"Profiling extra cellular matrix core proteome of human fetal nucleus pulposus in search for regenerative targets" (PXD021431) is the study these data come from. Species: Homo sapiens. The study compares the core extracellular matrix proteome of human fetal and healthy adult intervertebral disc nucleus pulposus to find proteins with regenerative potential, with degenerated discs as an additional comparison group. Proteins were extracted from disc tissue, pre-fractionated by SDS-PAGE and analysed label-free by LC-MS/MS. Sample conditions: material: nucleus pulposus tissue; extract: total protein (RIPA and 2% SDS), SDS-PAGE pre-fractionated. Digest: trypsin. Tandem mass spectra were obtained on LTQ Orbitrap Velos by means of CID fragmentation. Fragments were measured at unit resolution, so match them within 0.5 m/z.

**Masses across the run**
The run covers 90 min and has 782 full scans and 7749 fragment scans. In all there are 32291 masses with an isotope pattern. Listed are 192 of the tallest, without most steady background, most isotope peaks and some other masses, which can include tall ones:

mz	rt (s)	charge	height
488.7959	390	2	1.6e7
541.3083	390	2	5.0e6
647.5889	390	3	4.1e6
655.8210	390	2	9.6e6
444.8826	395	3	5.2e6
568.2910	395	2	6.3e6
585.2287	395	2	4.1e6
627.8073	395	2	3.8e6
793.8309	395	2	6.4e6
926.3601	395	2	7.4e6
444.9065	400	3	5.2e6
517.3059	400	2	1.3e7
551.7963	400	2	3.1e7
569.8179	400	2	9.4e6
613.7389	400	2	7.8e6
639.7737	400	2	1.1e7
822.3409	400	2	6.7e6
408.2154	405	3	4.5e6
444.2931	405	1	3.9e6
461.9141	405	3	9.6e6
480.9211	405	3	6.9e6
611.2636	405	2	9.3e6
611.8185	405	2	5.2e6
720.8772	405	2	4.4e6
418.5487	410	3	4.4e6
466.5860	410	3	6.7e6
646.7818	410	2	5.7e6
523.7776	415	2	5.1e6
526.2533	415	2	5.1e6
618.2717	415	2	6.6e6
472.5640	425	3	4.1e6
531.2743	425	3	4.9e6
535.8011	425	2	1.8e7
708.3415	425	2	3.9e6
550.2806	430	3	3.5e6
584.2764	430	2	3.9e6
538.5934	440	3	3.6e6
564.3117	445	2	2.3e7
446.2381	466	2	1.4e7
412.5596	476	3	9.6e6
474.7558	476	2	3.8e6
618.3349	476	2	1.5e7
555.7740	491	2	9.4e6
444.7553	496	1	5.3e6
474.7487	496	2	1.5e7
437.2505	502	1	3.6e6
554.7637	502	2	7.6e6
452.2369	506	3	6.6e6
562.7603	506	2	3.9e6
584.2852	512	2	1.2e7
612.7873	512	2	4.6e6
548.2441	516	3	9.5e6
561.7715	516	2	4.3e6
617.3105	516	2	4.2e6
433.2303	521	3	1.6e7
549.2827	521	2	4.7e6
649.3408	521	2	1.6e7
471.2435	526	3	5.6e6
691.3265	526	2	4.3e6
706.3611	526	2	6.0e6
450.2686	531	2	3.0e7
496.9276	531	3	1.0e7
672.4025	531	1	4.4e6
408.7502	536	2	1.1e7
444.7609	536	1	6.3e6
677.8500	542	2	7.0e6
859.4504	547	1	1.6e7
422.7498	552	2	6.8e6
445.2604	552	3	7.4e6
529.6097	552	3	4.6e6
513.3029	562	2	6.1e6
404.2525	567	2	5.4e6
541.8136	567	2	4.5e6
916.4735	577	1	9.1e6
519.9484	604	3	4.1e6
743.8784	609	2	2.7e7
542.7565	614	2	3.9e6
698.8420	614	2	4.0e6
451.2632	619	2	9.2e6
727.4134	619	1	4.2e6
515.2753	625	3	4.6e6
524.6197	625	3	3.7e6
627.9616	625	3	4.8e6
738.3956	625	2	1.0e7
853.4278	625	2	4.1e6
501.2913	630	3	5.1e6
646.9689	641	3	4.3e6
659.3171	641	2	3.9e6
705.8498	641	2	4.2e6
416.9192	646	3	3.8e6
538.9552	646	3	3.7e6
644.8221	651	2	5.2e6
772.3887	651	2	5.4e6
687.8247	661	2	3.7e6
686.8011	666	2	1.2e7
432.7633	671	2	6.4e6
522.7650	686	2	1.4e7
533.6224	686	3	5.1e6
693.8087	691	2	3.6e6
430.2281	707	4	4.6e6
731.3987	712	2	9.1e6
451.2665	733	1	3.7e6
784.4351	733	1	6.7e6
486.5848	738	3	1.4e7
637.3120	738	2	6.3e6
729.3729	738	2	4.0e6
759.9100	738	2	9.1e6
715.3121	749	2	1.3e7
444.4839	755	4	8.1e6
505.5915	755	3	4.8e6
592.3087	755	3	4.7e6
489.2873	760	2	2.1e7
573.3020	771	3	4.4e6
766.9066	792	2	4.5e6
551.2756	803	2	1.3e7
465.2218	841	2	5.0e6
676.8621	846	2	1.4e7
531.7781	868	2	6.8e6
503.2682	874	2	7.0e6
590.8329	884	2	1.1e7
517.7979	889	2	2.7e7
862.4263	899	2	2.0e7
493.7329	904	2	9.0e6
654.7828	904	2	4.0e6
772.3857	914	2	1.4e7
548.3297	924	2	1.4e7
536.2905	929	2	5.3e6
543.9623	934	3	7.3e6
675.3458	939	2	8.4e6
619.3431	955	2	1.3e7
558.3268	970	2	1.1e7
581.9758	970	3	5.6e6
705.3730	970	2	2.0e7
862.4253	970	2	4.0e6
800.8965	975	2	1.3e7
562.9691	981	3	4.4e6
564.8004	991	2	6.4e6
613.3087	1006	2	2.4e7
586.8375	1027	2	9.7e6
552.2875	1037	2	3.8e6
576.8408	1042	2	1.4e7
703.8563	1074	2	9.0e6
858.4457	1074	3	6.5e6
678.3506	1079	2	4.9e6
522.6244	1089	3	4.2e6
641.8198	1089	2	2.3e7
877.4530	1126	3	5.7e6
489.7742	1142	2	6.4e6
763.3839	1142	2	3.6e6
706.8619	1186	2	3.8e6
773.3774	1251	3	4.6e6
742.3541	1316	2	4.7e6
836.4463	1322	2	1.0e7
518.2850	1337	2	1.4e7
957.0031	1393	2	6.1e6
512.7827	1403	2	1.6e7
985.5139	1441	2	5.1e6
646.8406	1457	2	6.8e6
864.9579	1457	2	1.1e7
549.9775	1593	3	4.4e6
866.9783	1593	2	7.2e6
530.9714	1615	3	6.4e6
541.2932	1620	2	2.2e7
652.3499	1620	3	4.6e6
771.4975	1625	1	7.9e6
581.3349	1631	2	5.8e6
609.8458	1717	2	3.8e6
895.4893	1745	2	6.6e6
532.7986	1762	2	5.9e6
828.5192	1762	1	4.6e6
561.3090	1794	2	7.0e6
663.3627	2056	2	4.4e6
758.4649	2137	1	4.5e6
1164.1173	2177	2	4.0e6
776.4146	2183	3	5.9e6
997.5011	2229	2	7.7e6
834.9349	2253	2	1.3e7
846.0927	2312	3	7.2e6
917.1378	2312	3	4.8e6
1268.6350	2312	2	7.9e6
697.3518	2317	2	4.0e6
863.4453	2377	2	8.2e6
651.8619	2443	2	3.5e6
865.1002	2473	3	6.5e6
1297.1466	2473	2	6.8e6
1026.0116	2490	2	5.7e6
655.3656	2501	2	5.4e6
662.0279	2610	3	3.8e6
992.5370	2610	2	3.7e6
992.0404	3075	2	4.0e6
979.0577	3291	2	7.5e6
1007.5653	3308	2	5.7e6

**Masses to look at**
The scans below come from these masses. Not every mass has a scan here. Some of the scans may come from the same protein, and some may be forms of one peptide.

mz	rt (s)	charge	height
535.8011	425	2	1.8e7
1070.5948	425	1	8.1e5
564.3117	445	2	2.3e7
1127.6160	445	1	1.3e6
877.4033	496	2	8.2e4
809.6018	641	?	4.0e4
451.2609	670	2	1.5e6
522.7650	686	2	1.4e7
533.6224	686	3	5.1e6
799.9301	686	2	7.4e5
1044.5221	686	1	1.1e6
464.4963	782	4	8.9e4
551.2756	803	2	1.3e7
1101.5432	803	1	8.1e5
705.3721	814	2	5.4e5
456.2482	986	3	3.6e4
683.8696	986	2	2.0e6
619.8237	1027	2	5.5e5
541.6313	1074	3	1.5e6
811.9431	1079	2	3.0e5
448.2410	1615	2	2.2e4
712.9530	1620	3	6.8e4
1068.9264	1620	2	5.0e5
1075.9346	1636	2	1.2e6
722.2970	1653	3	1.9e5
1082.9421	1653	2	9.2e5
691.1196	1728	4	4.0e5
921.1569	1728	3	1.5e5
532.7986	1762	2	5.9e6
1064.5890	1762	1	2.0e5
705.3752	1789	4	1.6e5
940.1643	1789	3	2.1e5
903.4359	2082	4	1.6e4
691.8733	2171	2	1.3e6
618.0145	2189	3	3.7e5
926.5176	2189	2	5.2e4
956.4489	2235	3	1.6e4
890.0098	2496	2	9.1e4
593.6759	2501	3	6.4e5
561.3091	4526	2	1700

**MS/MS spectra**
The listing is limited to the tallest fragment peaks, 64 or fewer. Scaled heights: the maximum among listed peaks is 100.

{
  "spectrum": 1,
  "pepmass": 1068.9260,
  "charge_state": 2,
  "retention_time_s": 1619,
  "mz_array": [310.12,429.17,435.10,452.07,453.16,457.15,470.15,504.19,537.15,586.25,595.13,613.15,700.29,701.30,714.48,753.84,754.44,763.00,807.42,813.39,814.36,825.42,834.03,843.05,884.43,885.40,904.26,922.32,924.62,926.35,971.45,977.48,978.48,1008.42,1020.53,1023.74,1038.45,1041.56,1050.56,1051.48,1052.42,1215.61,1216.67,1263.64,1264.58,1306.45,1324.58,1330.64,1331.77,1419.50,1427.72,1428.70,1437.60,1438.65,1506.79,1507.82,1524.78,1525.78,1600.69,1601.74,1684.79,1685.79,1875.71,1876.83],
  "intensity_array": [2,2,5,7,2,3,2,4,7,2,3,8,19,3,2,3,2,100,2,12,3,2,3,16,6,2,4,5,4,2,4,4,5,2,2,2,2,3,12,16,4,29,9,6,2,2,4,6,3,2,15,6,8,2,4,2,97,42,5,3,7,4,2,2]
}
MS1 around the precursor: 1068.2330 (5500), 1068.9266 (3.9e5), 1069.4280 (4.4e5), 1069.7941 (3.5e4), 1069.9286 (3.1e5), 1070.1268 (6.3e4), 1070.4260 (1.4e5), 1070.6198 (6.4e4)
First choice: EC[Carbamidomethyl]YC[Carbamidomethyl]PPDFPSALYC[Carbamidomethyl]DSR, 99%
Protein: Prolargin (PRELP, P51888)
Fragment ions: {"537.15": "y4", "700.29": "y5", "813.39": "y6", "884.43": "y7", "971.45": "y8", "1215.61": "y10", "1330.64": "y11", "1427.72": "y12", "714.48": "y12^2", "1524.78": "y13", "763.00": "y13^2", "1684.79": "y14", "843.05": "y14^2", "924.62": "y15^2", "613.15": "b4", "807.42": "b6", "922.32": "b7", "1324.58": "b11", "1437.60": "b12", "1600.69": "b13", "1875.71": "b15", "1050.56": "y9-18", "1506.79": "y13-18", "753.84": "y13-18^2", "834.03": "y14-18^2", "435.10": "b3-18", "595.13": "b4-18", "904.26": "b7-18", "1306.45": "b11-18", "1051.48": "y9-17 or b8-18", "701.30": "y5 iso1", "814.36": "y6 iso1", "885.40": "y7 iso1", "1216.67": "y10 iso1", "1331.77": "y11 iso1", "1428.70": "y12 iso1", "1438.65": "b12 iso1", "1507.82": "y13-18 iso1", "1525.78": "y13 iso1", "1601.74": "b13 iso1", "1685.79": "y14 iso1", "1876.83": "b15 iso1"}

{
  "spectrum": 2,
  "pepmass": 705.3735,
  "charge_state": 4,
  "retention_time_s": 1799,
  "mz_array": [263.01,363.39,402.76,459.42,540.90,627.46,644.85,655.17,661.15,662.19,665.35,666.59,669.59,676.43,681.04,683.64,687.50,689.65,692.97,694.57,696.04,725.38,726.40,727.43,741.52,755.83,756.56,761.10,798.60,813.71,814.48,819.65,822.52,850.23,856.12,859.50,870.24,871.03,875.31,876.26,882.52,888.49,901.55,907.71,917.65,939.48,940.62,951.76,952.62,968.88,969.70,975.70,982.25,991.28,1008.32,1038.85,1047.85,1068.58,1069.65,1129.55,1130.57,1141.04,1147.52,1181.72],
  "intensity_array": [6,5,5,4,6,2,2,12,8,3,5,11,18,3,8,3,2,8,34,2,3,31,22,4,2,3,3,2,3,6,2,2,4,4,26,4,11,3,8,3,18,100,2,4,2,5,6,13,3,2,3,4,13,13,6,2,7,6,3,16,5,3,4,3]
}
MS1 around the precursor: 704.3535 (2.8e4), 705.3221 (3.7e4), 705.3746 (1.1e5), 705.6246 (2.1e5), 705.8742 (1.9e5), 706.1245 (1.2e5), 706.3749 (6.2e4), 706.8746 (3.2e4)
First choice: [Carbamidomethyl]-VPTAIHQLYLDSNKIETIPNGYFK, 45%; alternatively VPTAIH[Carbamidomethyl]QLYLDSNKIETIPNGYFK, 35%
Positional isomers that this scan does not fully resolve.
Protein: Prolargin (PRELP, P51888), if the peptide is right
Fragment ions (first sequence): {"725.38": "y6", "939.48": "y8", "1068.58": "y9", "870.24": "y15^2", "951.76": "y16^2", "856.12": "y22^3", "888.49": "y23^3", "676.43": "b6", "917.65": "b8", "819.65": "b14^2", "940.62": "b16^2", "991.28": "b17^2", "666.59": "y17-18^3", "689.65": "b12-18^2", "982.25": "b17-18^2", "692.97": "b18-18^3", "882.52": "y23-18^3 or y23-17^3", "1069.65": "y9 iso1"}

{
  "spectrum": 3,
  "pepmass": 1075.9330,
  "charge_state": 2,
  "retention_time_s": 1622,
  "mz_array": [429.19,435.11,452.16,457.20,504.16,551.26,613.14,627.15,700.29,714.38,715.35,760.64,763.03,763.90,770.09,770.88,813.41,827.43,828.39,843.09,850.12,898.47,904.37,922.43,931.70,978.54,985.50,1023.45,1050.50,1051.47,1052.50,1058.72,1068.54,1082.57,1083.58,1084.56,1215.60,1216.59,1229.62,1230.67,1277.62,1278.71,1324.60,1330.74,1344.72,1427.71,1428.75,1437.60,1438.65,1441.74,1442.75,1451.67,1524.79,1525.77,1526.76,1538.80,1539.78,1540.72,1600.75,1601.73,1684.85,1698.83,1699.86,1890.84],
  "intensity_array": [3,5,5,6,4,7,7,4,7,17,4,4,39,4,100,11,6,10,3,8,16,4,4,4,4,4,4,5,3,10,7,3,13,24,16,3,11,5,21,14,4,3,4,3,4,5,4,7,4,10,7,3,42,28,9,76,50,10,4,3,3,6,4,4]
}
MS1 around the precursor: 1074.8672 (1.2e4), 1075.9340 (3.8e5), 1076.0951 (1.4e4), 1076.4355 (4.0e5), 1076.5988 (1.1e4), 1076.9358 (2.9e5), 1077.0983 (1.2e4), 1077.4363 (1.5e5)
First choice: no confident match

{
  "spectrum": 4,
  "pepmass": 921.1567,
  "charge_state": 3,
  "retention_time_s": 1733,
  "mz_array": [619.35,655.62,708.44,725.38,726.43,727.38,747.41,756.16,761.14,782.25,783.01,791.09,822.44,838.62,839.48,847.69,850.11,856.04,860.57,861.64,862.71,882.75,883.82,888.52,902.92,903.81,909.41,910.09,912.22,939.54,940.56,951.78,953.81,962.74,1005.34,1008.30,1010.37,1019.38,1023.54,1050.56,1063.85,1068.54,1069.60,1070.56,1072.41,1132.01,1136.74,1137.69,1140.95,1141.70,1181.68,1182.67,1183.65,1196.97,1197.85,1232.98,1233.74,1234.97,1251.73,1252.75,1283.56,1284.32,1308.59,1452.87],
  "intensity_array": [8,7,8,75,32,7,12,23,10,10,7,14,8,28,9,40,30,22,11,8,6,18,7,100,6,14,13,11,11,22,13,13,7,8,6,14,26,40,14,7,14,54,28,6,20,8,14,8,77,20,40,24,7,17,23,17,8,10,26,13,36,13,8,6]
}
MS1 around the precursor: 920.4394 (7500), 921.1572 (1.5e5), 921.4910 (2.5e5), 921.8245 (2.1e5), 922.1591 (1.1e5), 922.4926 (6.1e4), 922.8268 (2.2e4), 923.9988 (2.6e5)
First choice: VPTAIHQLYLDSNKIETIPNGYFK, 99%
Protein: Prolargin (PRELP, P51888)
Fragment ions: {"725.38": "y6", "939.54": "y8", "1068.54": "y9", "1181.68": "y10", "655.62": "y11^2", "756.16": "y13^2", "951.78": "y16^2", "1008.30": "y17^2", "1072.41": "y18^2", "1140.95": "y19^2", "1232.98": "y21^2", "822.44": "y21^3", "1283.56": "y22^2", "856.04": "y22^3", "888.52": "y23^3", "619.35": "b6", "747.41": "b7", "860.57": "b8", "1023.54": "b9", "1136.74": "b10", "1251.73": "b11", "1452.87": "b13", "791.09": "b14^2", "847.69": "b15^2", "912.22": "b16^2", "962.74": "b17^2", "1019.38": "b18^2", "1234.97": "b22^2", "1050.56": "y9-18", "838.62": "y7 or b15-18^2", "726.43": "y6 iso1", "940.56": "y8 iso1", "1069.60": "y9 iso1", "1137.69": "b10 iso1", "1182.67": "y10 iso1", "1252.75": "b11 iso1"}

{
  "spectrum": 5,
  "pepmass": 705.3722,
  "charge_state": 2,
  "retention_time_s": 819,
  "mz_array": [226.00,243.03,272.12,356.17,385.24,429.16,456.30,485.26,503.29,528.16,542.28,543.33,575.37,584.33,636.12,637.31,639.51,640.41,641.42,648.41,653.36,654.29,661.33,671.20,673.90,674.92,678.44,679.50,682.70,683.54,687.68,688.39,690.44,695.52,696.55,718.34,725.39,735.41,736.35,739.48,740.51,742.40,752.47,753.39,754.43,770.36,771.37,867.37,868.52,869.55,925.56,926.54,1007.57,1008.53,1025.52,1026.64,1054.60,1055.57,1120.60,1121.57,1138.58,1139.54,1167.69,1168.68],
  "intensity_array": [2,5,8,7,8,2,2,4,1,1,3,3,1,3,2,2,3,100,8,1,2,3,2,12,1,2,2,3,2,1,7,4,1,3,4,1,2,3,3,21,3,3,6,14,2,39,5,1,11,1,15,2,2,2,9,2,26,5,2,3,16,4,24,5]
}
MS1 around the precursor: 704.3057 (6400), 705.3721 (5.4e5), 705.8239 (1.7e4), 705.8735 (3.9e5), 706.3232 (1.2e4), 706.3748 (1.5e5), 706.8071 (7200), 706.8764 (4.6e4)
First choice: NQLEE[Carbamidomethyl]VPSALPR, 45%; alternatively NQLE[Carbamidomethyl]EVPSALPR, 25%
Positional isomers that this scan does not fully resolve.
Protein: Prolargin (PRELP, P51888), if the peptide is right
Fragment ions (first sequence): {"272.12": "y2", "385.24": "y3", "456.30": "y4", "543.33": "y5", "640.41": "y6", "739.48": "y7", "925.56": "y8", "1054.60": "y9", "1167.69": "y10", "584.33": "y10^2", "243.03": "b2", "356.17": "b3", "485.26": "b4", "671.20": "b5", "770.36": "b6", "1025.52": "b9", "1138.58": "b10", "226.00": "b2-17", "653.36": "b5-18", "654.29": "b5-17", "752.47": "b6-18", "753.39": "b6-17", "1120.60": "b10-18", "1121.57": "b10-17", "742.40": "a6", "696.55": "precursor-18^2", "641.42": "y6 iso1", "740.51": "y7 iso1", "754.43": "b6-17 iso1", "771.37": "b6 iso1", "1026.64": "b9 iso1", "1055.57": "y9 iso1", "1139.54": "b10 iso1", "1168.68": "y10 iso1"}

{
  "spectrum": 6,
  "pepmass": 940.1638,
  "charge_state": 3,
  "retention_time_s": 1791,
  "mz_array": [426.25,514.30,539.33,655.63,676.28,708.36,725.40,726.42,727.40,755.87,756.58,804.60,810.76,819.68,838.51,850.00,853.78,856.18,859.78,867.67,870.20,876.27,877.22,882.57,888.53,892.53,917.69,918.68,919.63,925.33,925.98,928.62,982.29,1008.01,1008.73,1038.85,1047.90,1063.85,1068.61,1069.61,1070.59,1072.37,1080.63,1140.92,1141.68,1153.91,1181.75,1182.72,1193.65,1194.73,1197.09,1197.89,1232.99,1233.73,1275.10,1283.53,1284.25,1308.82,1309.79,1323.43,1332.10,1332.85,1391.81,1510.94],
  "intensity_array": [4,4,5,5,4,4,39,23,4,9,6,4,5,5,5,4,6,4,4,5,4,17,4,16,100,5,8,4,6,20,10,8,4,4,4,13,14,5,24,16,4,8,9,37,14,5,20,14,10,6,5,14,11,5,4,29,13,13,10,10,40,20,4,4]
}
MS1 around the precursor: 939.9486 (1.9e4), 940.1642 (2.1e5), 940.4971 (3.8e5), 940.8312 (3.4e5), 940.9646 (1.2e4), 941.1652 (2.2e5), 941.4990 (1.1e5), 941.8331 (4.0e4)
Compared with scan 4, the neutral mass is about 57.02 Da heavier. Recurring here: scan 4's y6, y9, y17^2, y18^2, y19^2, y21^2, y22^2 and y23^3. Moved by the same mass, divided by the ion's charge: scan 4's b8 to 917.69, b9 to 1080.63, b10 to 1193.65, b11 to 1308.82, b14^2 to 819.68.
First choice: [Carbamidomethyl]-VPTAIHQLYLDSNKIETIPNGYFK, 85%
Protein: Prolargin (PRELP, P51888)
Fragment ions: {"514.30": "y4", "725.40": "y6", "838.51": "y7", "1068.61": "y9", "1309.79": "y11", "1510.94": "y13", "870.20": "y15^2", "1008.01": "y17^2", "1072.37": "y18^2", "1140.92": "y19^2", "1232.99": "y21^2", "1283.53": "y22^2", "1332.10": "y23^2", "888.53": "y23^3", "426.25": "b4", "539.33": "b5", "917.69": "b8", "1080.63": "b9", "1193.65": "b10", "1308.82": "b11", "819.68": "b14^2", "876.27": "b15^2", "1047.90": "b18^2", "708.36": "y6-17", "1038.85": "b18-18^2", "755.87": "y13^2 or b13^2", "1181.75": "y10 or b21^2", "726.42": "y6 iso1", "918.68": "b8 iso1", "1069.61": "y9 iso1", "1194.73": "b10 iso1"}

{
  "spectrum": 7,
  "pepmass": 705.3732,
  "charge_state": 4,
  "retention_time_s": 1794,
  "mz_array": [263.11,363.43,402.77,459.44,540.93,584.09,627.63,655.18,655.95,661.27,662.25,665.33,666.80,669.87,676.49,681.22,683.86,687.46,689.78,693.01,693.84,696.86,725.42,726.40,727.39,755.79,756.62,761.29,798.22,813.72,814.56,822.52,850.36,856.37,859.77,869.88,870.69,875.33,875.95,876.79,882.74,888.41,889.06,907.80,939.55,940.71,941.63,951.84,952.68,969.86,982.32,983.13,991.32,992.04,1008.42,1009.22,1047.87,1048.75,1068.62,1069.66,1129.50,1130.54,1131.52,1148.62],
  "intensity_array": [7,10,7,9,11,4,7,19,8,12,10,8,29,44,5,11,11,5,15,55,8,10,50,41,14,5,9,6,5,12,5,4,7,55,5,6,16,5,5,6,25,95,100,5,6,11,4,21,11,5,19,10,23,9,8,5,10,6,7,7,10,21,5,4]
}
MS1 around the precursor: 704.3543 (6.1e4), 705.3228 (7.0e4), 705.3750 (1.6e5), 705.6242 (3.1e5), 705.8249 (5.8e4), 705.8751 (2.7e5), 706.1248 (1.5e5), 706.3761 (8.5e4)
First choice: VPTAIH[Carbamidomethyl]QLYLDSNKIETIPNGYFK, 45%; alternatively [Carbamidomethyl]-VPTAIHQLYLDSNKIETIPNGYFK, 30%
Positional isomers that this scan does not fully resolve.
Protein: Prolargin (PRELP, P51888), if the peptide is right
Fragment ions (first sequence): {"725.42": "y6", "363.43": "y6^2", "939.55": "y8", "1068.62": "y9", "813.72": "y14^2", "869.88": "y15^2", "951.84": "y16^2", "1008.42": "y17^2", "676.49": "b6", "402.77": "b7^2", "459.44": "b8^2", "875.95": "b15^2", "940.71": "b16^2", "991.32": "b17^2", "661.27": "b17^3", "1047.87": "b18^2"}

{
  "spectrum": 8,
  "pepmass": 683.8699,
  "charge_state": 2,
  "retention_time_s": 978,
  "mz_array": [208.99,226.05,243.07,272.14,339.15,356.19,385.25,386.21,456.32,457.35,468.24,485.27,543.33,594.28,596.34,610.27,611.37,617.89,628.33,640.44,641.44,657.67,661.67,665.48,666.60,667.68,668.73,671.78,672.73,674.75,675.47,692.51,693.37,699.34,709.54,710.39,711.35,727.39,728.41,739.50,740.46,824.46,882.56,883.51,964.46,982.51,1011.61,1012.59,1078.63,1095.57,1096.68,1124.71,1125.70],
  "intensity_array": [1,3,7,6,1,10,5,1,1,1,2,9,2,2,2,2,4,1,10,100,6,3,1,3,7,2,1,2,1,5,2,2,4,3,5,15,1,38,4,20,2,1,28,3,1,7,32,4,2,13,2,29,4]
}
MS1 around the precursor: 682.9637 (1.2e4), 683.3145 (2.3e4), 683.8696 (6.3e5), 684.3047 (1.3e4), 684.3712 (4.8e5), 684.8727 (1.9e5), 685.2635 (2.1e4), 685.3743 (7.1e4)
First choice: NQLEE[Methyl]VPSALPR, 90%
Protein: Prolargin (PRELP, P51888)
Fragment ions: {"272.14": "y2", "385.25": "y3", "456.32": "y4", "543.33": "y5", "640.44": "y6", "739.50": "y7", "882.56": "y8", "1011.61": "y9", "1124.71": "y10", "243.07": "b2", "356.19": "b3", "485.27": "b4", "628.33": "b5", "727.39": "b6", "824.46": "b7", "982.51": "b9", "1095.57": "b10", "226.05": "b2-17", "339.15": "b3-17", "468.24": "b4-17", "610.27": "b5-18", "611.37": "b5-17", "710.39": "b6-17", "964.46": "b9-18", "699.34": "a6", "386.21": "y3 iso1", "641.44": "y6 iso1", "711.35": "b6-17 iso1", "728.41": "b6 iso1", "740.46": "y7 iso1", "1012.59": "y9 iso1", "1096.68": "b10 iso1", "1125.70": "y10 iso1"}

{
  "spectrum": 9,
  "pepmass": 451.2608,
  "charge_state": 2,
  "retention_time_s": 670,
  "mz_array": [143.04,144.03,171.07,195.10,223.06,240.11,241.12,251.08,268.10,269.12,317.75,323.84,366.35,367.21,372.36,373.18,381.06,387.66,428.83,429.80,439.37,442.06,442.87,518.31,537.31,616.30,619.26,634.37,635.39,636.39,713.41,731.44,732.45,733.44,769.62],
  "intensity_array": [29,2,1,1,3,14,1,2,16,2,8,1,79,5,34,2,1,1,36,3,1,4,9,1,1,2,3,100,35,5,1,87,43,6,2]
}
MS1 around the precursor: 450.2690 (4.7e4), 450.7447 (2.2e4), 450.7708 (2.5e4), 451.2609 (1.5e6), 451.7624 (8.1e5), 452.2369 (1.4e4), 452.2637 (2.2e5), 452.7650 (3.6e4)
First choice: [Carbamidomethyl]-IPPGVFSK, 70%
Protein: Prolargin (PRELP, P51888), if the peptide is right
Fragment ions: {"634.37": "y6", "317.75": "y6^2", "731.44": "y7", "366.35": "y7^2", "268.10": "b2", "143.04": "a1", "240.11": "a2", "635.39": "y6 iso1", "732.45": "y7 iso1"}

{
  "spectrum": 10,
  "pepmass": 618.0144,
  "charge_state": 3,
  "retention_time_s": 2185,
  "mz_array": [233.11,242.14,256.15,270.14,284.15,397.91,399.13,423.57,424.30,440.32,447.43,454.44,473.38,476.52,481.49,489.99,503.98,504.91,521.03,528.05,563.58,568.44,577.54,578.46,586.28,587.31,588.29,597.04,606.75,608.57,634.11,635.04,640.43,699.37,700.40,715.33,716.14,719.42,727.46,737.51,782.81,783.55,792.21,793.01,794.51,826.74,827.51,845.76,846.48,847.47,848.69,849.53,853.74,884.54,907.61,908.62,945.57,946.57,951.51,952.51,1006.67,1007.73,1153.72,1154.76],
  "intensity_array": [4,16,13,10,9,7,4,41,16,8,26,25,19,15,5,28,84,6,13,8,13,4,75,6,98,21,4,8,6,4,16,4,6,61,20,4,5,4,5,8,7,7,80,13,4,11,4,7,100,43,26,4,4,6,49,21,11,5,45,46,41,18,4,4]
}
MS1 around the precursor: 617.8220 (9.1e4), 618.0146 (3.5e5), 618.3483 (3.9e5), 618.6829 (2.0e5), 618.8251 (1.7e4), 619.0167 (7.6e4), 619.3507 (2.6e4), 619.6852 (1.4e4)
First choice: [Carbamidomethyl]-VLEKLPGLVFLYM[Oxidation]EK, 85%
Protein: Prolargin (PRELP, P51888)
Fragment ions: {"586.28": "y4", "699.37": "y5", "846.48": "y6", "945.57": "y7", "473.38": "y7^2", "727.46": "y12^2", "792.21": "y13^2", "270.14": "b2", "640.43": "b5", "737.51": "b6", "794.51": "b7", "397.91": "b7^2", "907.61": "b8", "454.44": "b8^2", "1006.67": "b9", "503.98": "b9^2", "1153.72": "b10", "577.54": "b10^2", "634.11": "b11^2", "853.74": "b14^2", "521.03": "y8-18^2", "242.14": "a2", "587.31": "y4 iso1", "700.40": "y5 iso1", "847.47": "y6 iso1", "908.62": "b8 iso1", "946.57": "y7 iso1", "1007.73": "b9 iso1", "1154.76": "b10 iso1"}

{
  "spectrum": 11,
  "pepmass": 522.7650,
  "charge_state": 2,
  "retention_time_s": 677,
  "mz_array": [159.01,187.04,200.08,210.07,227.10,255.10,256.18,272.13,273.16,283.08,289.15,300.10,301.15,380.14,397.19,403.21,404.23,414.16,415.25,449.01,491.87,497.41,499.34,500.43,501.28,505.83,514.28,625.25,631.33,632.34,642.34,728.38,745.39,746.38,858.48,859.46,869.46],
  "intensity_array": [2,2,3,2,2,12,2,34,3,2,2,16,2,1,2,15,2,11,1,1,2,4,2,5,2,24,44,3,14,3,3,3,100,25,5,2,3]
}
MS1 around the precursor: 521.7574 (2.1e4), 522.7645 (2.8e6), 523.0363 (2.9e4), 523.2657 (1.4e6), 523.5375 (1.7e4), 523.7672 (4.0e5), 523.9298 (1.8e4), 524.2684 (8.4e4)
First choice: WINLDNNR, 99%
Protein: Prolargin (PRELP, P51888)
Fragment ions: {"289.15": "y2", "403.21": "y3", "631.33": "y5", "745.39": "y6", "858.48": "y7", "300.10": "b2", "414.16": "b3", "642.34": "b5", "397.19": "b3-17", "625.25": "b5-17", "272.13": "a2", "499.34": "a4", "404.23": "y3 iso1", "415.25": "b3 iso1", "632.34": "y5 iso1", "746.38": "y6 iso1", "859.46": "y7 iso1"}

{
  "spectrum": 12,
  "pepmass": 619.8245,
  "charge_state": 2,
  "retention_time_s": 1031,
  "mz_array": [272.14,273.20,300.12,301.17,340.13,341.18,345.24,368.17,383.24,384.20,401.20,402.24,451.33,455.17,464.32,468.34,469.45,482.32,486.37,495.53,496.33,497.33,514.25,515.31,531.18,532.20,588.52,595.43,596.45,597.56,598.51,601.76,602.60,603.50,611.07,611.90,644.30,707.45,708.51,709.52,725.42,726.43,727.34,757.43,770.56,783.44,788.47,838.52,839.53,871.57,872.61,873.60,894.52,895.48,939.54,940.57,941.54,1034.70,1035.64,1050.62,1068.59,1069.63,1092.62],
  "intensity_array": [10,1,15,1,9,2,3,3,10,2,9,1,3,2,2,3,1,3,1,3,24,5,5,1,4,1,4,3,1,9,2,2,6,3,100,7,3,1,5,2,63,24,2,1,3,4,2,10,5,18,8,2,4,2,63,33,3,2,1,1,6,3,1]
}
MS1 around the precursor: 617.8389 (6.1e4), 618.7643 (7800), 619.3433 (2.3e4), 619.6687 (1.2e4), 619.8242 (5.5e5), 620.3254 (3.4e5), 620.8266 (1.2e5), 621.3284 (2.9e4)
Compared with scan 4, this peptide measures about 1522.81 Da lighter. Recurring here: scan 4's y6, y8 and y9.
First choice: [Carbamidomethyl]-IETIPNGYFK, 80%
Protein: Prolargin (PRELP, P51888), if the peptide is right
Fragment ions: {"725.42": "y6", "838.52": "y7", "939.54": "y8", "1068.59": "y9", "300.12": "b2", "401.20": "b3", "383.24": "b3-18", "496.33": "b4-18", "272.14": "a2", "611.07": "precursor-18^2", "402.24": "b3 iso1", "726.43": "y6 iso1", "839.53": "y7 iso1", "940.57": "y8 iso1", "1069.63": "y9 iso1"}

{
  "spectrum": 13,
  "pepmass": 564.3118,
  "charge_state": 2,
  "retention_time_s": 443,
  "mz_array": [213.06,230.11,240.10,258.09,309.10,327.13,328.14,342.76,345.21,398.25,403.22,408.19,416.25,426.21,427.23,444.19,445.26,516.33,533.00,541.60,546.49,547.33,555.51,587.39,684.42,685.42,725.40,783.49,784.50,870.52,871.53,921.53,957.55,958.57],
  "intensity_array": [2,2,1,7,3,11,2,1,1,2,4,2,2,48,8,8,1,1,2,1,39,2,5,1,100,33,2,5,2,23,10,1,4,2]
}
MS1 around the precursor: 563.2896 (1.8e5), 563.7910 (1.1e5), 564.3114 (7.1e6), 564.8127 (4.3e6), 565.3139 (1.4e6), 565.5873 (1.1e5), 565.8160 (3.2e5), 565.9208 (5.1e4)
First choice: [Carbamidomethyl]-ISSVPAINNR, 85%
Protein: Prolargin (PRELP, P51888)
Fragment ions: {"403.22": "y3", "516.33": "y4", "684.42": "y6", "783.49": "y7", "870.52": "y8", "957.55": "y9", "258.09": "b2", "345.21": "b3", "444.19": "b4", "725.40": "b7", "327.13": "b3-18", "426.21": "b4-18", "555.51": "precursor-18^2", "427.23": "b4-18 iso1", "445.26": "b4 iso1", "685.42": "y6 iso1", "784.50": "y7 iso1", "871.53": "y8 iso1", "958.57": "y9 iso1"}

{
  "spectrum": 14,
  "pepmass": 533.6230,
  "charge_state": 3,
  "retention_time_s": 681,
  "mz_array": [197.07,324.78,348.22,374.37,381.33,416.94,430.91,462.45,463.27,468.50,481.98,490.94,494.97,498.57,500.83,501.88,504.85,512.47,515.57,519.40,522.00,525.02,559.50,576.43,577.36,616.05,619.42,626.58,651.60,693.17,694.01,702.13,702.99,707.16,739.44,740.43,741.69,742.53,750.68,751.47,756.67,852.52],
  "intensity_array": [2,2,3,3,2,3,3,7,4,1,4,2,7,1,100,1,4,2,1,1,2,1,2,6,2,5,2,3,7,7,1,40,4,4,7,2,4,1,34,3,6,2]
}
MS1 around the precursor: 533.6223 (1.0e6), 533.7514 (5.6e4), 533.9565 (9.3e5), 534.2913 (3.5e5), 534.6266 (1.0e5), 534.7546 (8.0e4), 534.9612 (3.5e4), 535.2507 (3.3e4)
Relative to scan 4, the neutral mass is about 1162.60 Da lighter. The peaks in common include that scan's b6. Moved by the same mass, divided by the ion's charge: that scan's y19^2 to 559.50 (y9^2 here), y21^2 to 651.60 (y11^2 here), y22^2 to 702.13 (y12^2 here), y23^3 to 500.83 (y13^3 here).
First choice: VPTAIHQLYLDSNK, 99%
Protein: Prolargin (PRELP, P51888)
Fragment ions: {"348.22": "y3", "576.43": "y5", "739.44": "y6", "852.52": "y7", "559.50": "y9^2", "616.05": "y10^2", "651.60": "y11^2", "702.13": "y12^2", "750.68": "y13^2", "500.83": "y13^3", "619.42": "b6", "374.37": "b7^2", "430.91": "b8^2", "512.47": "b9^2", "626.58": "b11^2", "577.36": "y5 iso1", "740.43": "y6 iso1"}

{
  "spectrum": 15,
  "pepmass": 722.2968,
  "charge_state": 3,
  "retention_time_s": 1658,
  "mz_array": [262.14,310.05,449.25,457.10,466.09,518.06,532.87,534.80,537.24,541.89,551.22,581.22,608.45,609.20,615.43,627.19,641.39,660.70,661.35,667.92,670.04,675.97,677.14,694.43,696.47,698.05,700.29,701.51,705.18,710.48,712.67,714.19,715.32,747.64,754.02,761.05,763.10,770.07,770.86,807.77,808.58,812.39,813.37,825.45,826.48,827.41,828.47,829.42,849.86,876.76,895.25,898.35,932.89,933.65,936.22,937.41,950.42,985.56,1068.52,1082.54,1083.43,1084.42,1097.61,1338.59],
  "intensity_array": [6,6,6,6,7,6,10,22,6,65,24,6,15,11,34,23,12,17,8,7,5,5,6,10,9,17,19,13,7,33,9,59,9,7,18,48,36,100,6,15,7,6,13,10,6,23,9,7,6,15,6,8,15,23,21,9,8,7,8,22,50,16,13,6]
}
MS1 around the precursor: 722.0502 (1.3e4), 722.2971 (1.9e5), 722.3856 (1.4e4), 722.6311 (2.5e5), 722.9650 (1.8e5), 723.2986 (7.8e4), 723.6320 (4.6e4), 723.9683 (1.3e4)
First choice: unidentified

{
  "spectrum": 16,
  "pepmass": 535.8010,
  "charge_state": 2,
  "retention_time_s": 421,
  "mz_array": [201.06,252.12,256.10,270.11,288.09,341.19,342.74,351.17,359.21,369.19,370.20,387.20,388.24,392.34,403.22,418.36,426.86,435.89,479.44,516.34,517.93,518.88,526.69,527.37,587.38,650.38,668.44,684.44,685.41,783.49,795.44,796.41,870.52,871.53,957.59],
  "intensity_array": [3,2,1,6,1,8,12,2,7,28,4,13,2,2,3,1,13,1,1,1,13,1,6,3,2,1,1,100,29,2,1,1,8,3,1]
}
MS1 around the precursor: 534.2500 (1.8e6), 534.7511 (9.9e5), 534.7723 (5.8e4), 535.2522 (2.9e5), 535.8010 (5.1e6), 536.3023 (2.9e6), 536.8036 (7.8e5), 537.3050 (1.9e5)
Compared with scan 13, this peptide measures about 57.02 Da lighter. Recurring here: that scan's y3, y4, y6, y7 and y8. Shifted by that mass: that scan's b2 to 201.06, b4 to 387.20, b7 to 668.44.
First choice: ISSVPAINNR, 99%
Protein: Prolargin (PRELP, P51888)
Fragment ions: {"403.22": "y3", "516.34": "y4", "684.44": "y6", "342.74": "y6^2", "783.49": "y7", "870.52": "y8", "201.06": "b2", "387.20": "b4", "668.44": "b7", "426.86": "y8-18^2", "270.11": "b3-18", "369.19": "b4-18", "650.38": "b7-18", "359.21": "a4", "526.69": "precursor-18^2", "388.24": "b4 iso1", "685.41": "y6 iso1", "871.53": "y8 iso1"}

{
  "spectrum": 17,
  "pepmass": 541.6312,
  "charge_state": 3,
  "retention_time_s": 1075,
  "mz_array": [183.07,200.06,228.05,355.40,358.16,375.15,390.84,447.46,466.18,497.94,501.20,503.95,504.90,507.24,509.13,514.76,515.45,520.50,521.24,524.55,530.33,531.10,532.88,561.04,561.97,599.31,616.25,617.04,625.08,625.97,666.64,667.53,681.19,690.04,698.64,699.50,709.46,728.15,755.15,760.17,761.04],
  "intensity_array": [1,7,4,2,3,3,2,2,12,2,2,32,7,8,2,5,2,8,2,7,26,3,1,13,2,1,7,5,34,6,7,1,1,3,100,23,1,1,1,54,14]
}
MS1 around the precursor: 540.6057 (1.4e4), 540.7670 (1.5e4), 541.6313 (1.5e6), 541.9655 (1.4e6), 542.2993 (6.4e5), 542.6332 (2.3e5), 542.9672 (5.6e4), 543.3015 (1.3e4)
First choice: NLM[Oxidation]QLNLAH[Carbamidomethyl]NILR, 90%
Protein: Prolargin (PRELP, P51888)
Fragment ions: {"447.46": "y7^2", "561.04": "y9^2", "625.08": "y10^2", "698.64": "y11^2", "466.18": "y11^3", "228.05": "b2", "375.15": "b3", "616.25": "b5", "358.16": "b3-17", "200.06": "a2", "503.95": "y12^3 or y8^2"}

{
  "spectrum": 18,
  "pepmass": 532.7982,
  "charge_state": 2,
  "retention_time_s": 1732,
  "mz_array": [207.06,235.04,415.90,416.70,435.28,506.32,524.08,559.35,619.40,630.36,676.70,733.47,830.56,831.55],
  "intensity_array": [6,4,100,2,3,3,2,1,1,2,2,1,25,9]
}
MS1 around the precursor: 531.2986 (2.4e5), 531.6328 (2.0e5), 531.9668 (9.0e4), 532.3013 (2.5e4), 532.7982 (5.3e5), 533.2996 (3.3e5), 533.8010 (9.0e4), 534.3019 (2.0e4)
First choice: SFPNLAFIR, 99%
Protein: Prolargin (PRELP, P51888)
Fragment ions: {"435.28": "y3", "506.32": "y4", "619.40": "y5", "733.47": "y6", "830.56": "y7", "415.90": "y7^2", "235.04": "b2", "559.35": "b5", "630.36": "b6", "207.06": "a2", "831.55": "y7 iso1"}

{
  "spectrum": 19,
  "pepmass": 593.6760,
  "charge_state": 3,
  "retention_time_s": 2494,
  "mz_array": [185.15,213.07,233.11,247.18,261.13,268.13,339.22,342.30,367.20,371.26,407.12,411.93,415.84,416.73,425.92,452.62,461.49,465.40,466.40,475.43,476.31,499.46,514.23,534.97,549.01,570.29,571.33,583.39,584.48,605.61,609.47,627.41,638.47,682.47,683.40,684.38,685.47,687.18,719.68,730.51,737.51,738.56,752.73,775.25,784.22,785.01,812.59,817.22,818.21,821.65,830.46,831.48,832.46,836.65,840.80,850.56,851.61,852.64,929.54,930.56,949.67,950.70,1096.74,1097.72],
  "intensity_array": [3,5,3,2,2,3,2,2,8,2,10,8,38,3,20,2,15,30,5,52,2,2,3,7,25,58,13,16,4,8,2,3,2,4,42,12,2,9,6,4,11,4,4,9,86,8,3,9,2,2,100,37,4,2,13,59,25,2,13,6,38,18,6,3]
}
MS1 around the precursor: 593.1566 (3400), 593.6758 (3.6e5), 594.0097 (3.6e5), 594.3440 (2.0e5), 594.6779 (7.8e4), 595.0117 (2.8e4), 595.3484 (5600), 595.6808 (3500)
First choice: VLEKLPGLVFLYMEK, 99%
Protein: Prolargin (PRELP, P51888)
Fragment ions: {"407.12": "y3", "570.29": "y4", "683.40": "y5", "830.46": "y6", "415.84": "y6^2", "929.54": "y7", "465.40": "y7^2", "719.68": "y12^2", "784.22": "y13^2", "840.80": "y14^2", "213.07": "b2", "583.39": "b5", "737.51": "b7", "850.56": "b8", "425.92": "b8^2", "949.67": "b9", "475.43": "b9^2", "1096.74": "b10", "549.01": "b10^2", "605.61": "b11^2", "687.18": "b12^2", "752.73": "b13^2", "817.22": "b14^2", "185.15": "a2", "571.33": "y4 iso1", "584.48": "b5 iso1", "684.38": "y5 iso1", "738.56": "b7 iso1", "831.48": "y6 iso1", "851.61": "b8 iso1", "930.56": "y7 iso1", "950.70": "b9 iso1", "1097.72": "b10 iso1"}

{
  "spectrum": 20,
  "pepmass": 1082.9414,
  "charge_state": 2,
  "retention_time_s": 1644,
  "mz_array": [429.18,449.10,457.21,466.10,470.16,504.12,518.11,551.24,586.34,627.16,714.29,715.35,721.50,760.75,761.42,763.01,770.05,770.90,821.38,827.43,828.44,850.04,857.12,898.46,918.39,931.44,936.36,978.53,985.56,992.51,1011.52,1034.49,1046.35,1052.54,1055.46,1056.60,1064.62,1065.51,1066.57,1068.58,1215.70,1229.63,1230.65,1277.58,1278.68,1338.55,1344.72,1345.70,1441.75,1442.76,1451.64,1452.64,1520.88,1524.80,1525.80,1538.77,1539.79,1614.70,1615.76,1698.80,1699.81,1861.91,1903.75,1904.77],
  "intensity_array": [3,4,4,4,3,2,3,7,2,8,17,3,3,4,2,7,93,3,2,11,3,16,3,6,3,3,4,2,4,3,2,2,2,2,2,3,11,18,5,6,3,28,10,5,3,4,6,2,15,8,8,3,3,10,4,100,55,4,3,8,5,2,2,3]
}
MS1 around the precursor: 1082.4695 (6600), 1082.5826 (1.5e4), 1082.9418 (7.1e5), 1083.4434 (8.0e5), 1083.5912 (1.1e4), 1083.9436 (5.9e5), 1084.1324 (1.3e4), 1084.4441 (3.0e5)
First choice: no confident match

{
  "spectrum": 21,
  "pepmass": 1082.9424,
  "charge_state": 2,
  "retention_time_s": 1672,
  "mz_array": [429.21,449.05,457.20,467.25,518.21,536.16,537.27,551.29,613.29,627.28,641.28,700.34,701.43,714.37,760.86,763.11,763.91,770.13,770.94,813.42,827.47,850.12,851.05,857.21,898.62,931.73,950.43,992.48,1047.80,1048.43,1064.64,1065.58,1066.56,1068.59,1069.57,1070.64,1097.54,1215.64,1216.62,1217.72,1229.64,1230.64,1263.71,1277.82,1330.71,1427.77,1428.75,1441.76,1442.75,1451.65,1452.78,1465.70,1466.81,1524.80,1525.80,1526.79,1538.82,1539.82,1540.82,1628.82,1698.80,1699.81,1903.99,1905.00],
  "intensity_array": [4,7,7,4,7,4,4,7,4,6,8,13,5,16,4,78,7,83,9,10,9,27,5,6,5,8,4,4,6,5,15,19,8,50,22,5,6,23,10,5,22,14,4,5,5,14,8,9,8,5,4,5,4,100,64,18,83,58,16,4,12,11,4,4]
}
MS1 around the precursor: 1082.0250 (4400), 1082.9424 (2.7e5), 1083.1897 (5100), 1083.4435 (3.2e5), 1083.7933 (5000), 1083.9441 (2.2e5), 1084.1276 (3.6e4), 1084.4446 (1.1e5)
First choice: unidentified

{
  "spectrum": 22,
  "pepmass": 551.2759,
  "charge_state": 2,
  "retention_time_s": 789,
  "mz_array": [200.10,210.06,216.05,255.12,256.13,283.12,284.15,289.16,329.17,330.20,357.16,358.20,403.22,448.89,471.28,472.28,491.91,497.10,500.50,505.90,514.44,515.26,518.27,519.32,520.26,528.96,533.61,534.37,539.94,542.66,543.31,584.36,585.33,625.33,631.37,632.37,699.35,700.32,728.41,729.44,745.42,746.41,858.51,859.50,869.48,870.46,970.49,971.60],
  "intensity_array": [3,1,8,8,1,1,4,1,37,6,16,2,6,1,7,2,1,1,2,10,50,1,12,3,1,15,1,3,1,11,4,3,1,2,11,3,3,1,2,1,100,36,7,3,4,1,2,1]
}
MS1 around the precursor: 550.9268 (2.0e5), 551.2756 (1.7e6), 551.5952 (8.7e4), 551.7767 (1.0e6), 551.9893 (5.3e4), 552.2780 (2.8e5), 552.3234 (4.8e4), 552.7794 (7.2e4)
Compared with scan 11, this peptide measures about 57.02 Da heavier. Shared peaks include scan 11's y2, y3, y5, y6 and y7. Moved by the same mass: scan 11's b2 to 357.16, b3 to 471.28, b5 to 699.35.
First choice: [Carbamidomethyl]-WINLDNNR, 90%
Protein: Prolargin (PRELP, P51888)
Fragment ions: {"289.16": "y2", "403.22": "y3", "518.27": "y4", "631.37": "y5", "745.42": "y6", "858.51": "y7", "357.16": "b2", "471.28": "b3", "584.36": "b4", "699.35": "b5", "728.41": "y6-17", "216.05": "a1", "329.17": "a2", "358.20": "b2 iso1", "472.28": "b3 iso1", "519.32": "y4 iso1", "585.33": "b4 iso1", "632.37": "y5 iso1", "700.32": "b5 iso1", "729.44": "y6-17 iso1", "746.41": "y6 iso1", "859.50": "y7 iso1"}

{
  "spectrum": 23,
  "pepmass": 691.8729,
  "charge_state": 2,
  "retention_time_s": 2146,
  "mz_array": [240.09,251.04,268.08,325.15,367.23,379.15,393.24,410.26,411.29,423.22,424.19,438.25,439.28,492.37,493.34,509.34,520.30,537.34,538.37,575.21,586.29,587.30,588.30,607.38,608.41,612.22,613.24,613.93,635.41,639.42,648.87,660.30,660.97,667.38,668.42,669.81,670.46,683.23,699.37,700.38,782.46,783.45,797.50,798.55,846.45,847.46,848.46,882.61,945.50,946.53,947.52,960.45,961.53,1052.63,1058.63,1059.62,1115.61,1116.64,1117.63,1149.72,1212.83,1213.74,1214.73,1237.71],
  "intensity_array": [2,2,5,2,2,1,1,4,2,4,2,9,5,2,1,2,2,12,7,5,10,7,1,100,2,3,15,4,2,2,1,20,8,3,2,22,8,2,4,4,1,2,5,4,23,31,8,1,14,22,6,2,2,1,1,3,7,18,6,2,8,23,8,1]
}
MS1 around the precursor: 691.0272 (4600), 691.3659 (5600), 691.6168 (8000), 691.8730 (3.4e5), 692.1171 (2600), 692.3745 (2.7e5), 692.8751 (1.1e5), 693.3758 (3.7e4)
Compared with scan 10, this peptide measures about 469.29 Da lighter. The peaks in common include that scan's y4, y5, y6 and y7. Shifted by that mass: scan 10's b6 to 268.08 (b2 here), b8 to 438.25 (b4 here), b9 to 537.34 (b5 here).
First choice: [Carbamidomethyl]-LPGLVFLYM[Oxidation]EK, 65%
Protein: Prolargin (PRELP, P51888), if the peptide is right
Fragment ions: {"423.22": "y3", "586.29": "y4", "699.37": "y5", "846.45": "y6", "945.50": "y7", "1115.61": "y9", "268.08": "b2", "438.25": "b4", "537.34": "b5", "797.50": "b7", "667.38": "b6-17", "410.26": "a4", "509.34": "a5", "424.19": "y3 iso1"}

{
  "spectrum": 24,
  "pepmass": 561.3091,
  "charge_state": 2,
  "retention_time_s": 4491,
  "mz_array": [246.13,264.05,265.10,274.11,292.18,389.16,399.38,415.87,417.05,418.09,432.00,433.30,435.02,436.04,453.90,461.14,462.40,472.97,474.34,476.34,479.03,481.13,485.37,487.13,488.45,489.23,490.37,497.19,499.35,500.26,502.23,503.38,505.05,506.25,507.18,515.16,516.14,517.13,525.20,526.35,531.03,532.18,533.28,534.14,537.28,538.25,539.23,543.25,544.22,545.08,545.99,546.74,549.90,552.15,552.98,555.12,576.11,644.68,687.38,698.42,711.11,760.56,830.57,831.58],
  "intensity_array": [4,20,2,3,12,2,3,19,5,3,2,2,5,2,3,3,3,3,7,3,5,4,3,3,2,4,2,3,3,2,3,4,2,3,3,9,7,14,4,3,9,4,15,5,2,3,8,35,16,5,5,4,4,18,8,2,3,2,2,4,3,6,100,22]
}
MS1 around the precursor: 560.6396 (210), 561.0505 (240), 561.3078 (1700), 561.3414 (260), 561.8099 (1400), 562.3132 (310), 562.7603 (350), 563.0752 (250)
Against scan 18, this peptide measures about 57.02 Da heavier. Shared peaks include scan 18's y4, y7 and y7^2. Shifted by that mass: scan 18's b2 to 292.18, b6 to 687.38.
First choice: [Carbamidomethyl]-SFPNLAFIR, 60%
Protein: Prolargin (PRELP, P51888), if the peptide is right
Fragment ions: {"506.25": "y4", "830.57": "y7", "415.87": "y7^2", "292.18": "b2", "389.16": "b3", "503.38": "b4", "687.38": "b6", "274.11": "b2-18", "264.05": "a2", "552.15": "precursor-18^2", "831.58": "y7 iso1"}

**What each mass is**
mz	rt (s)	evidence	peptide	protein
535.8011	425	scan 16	ISSVPAINNR	PRELP
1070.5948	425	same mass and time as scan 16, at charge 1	ISSVPAINNR	PRELP
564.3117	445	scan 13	[Carbamidomethyl]-ISSVPAINNR	PRELP
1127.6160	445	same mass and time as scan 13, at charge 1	[Carbamidomethyl]-ISSVPAINNR	PRELP
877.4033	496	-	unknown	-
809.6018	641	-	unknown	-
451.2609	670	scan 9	[Carbamidomethyl]-IPPGVFSK (uncertain)	PRELP, if the peptide is right
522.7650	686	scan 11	WINLDNNR	PRELP
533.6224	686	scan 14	VPTAIHQLYLDSNK	PRELP
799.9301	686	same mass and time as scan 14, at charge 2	VPTAIHQLYLDSNK	PRELP
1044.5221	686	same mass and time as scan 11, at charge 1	WINLDNNR	PRELP
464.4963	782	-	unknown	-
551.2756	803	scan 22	[Carbamidomethyl]-WINLDNNR	PRELP
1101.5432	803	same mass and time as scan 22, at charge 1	[Carbamidomethyl]-WINLDNNR	PRELP
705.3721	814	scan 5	NQLEE[Carbamidomethyl]VPSALPR (only a guess)	PRELP, if the peptide is right
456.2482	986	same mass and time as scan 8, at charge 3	NQLEE[Methyl]VPSALPR	PRELP
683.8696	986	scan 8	NQLEE[Methyl]VPSALPR	PRELP
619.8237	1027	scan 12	[Carbamidomethyl]-IETIPNGYFK (uncertain)	PRELP, if the peptide is right
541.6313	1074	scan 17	NLM[Oxidation]QLNLAH[Carbamidomethyl]NILR	PRELP
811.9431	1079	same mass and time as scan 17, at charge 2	NLM[Oxidation]QLNLAH[Carbamidomethyl]NILR	PRELP
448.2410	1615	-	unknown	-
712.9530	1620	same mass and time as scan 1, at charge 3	EC[Carbamidomethyl]YC[Carbamidomethyl]PPDFPSALYC[Carbamidomethyl]DSR	PRELP
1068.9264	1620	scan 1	EC[Carbamidomethyl]YC[Carbamidomethyl]PPDFPSALYC[Carbamidomethyl]DSR	PRELP
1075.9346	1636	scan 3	unknown	-
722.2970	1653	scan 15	unknown	-
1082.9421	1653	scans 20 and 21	unknown	-
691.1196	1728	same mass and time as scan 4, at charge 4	VPTAIHQLYLDSNKIETIPNGYFK	PRELP
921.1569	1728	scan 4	VPTAIHQLYLDSNKIETIPNGYFK	PRELP
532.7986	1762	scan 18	SFPNLAFIR	PRELP
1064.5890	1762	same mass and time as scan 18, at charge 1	SFPNLAFIR	PRELP
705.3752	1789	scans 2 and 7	[Carbamidomethyl]-VPTAIHQLYLDSNKIETIPNGYFK (only a guess)	PRELP, if the peptide is right
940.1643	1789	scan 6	[Carbamidomethyl]-VPTAIHQLYLDSNKIETIPNGYFK	PRELP
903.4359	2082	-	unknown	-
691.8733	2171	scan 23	[Carbamidomethyl]-LPGLVFLYM[Oxidation]EK (uncertain)	PRELP, if the peptide is right
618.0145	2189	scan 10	[Carbamidomethyl]-VLEKLPGLVFLYM[Oxidation]EK	PRELP
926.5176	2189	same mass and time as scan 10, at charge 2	[Carbamidomethyl]-VLEKLPGLVFLYM[Oxidation]EK	PRELP
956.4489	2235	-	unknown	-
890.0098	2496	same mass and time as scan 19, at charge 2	VLEKLPGLVFLYMEK	PRELP
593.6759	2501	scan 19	VLEKLPGLVFLYMEK	PRELP
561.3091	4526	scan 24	[Carbamidomethyl]-SFPNLAFIR (uncertain)	PRELP, if the peptide is right

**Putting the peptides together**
- Scans 1, 4, 6, 8, 10, 11, 13, 14, 16, 17, 18, 19 and 22: 9 peptides of Prolargin (PRELP, P51888). These scans cover residues 76-92, 130-137, 145-171, 222-234, 240-272 and 303-312 of its 382 residues. Scans 2, 5, 7, 9, 12, 23 and 24 may belong here too.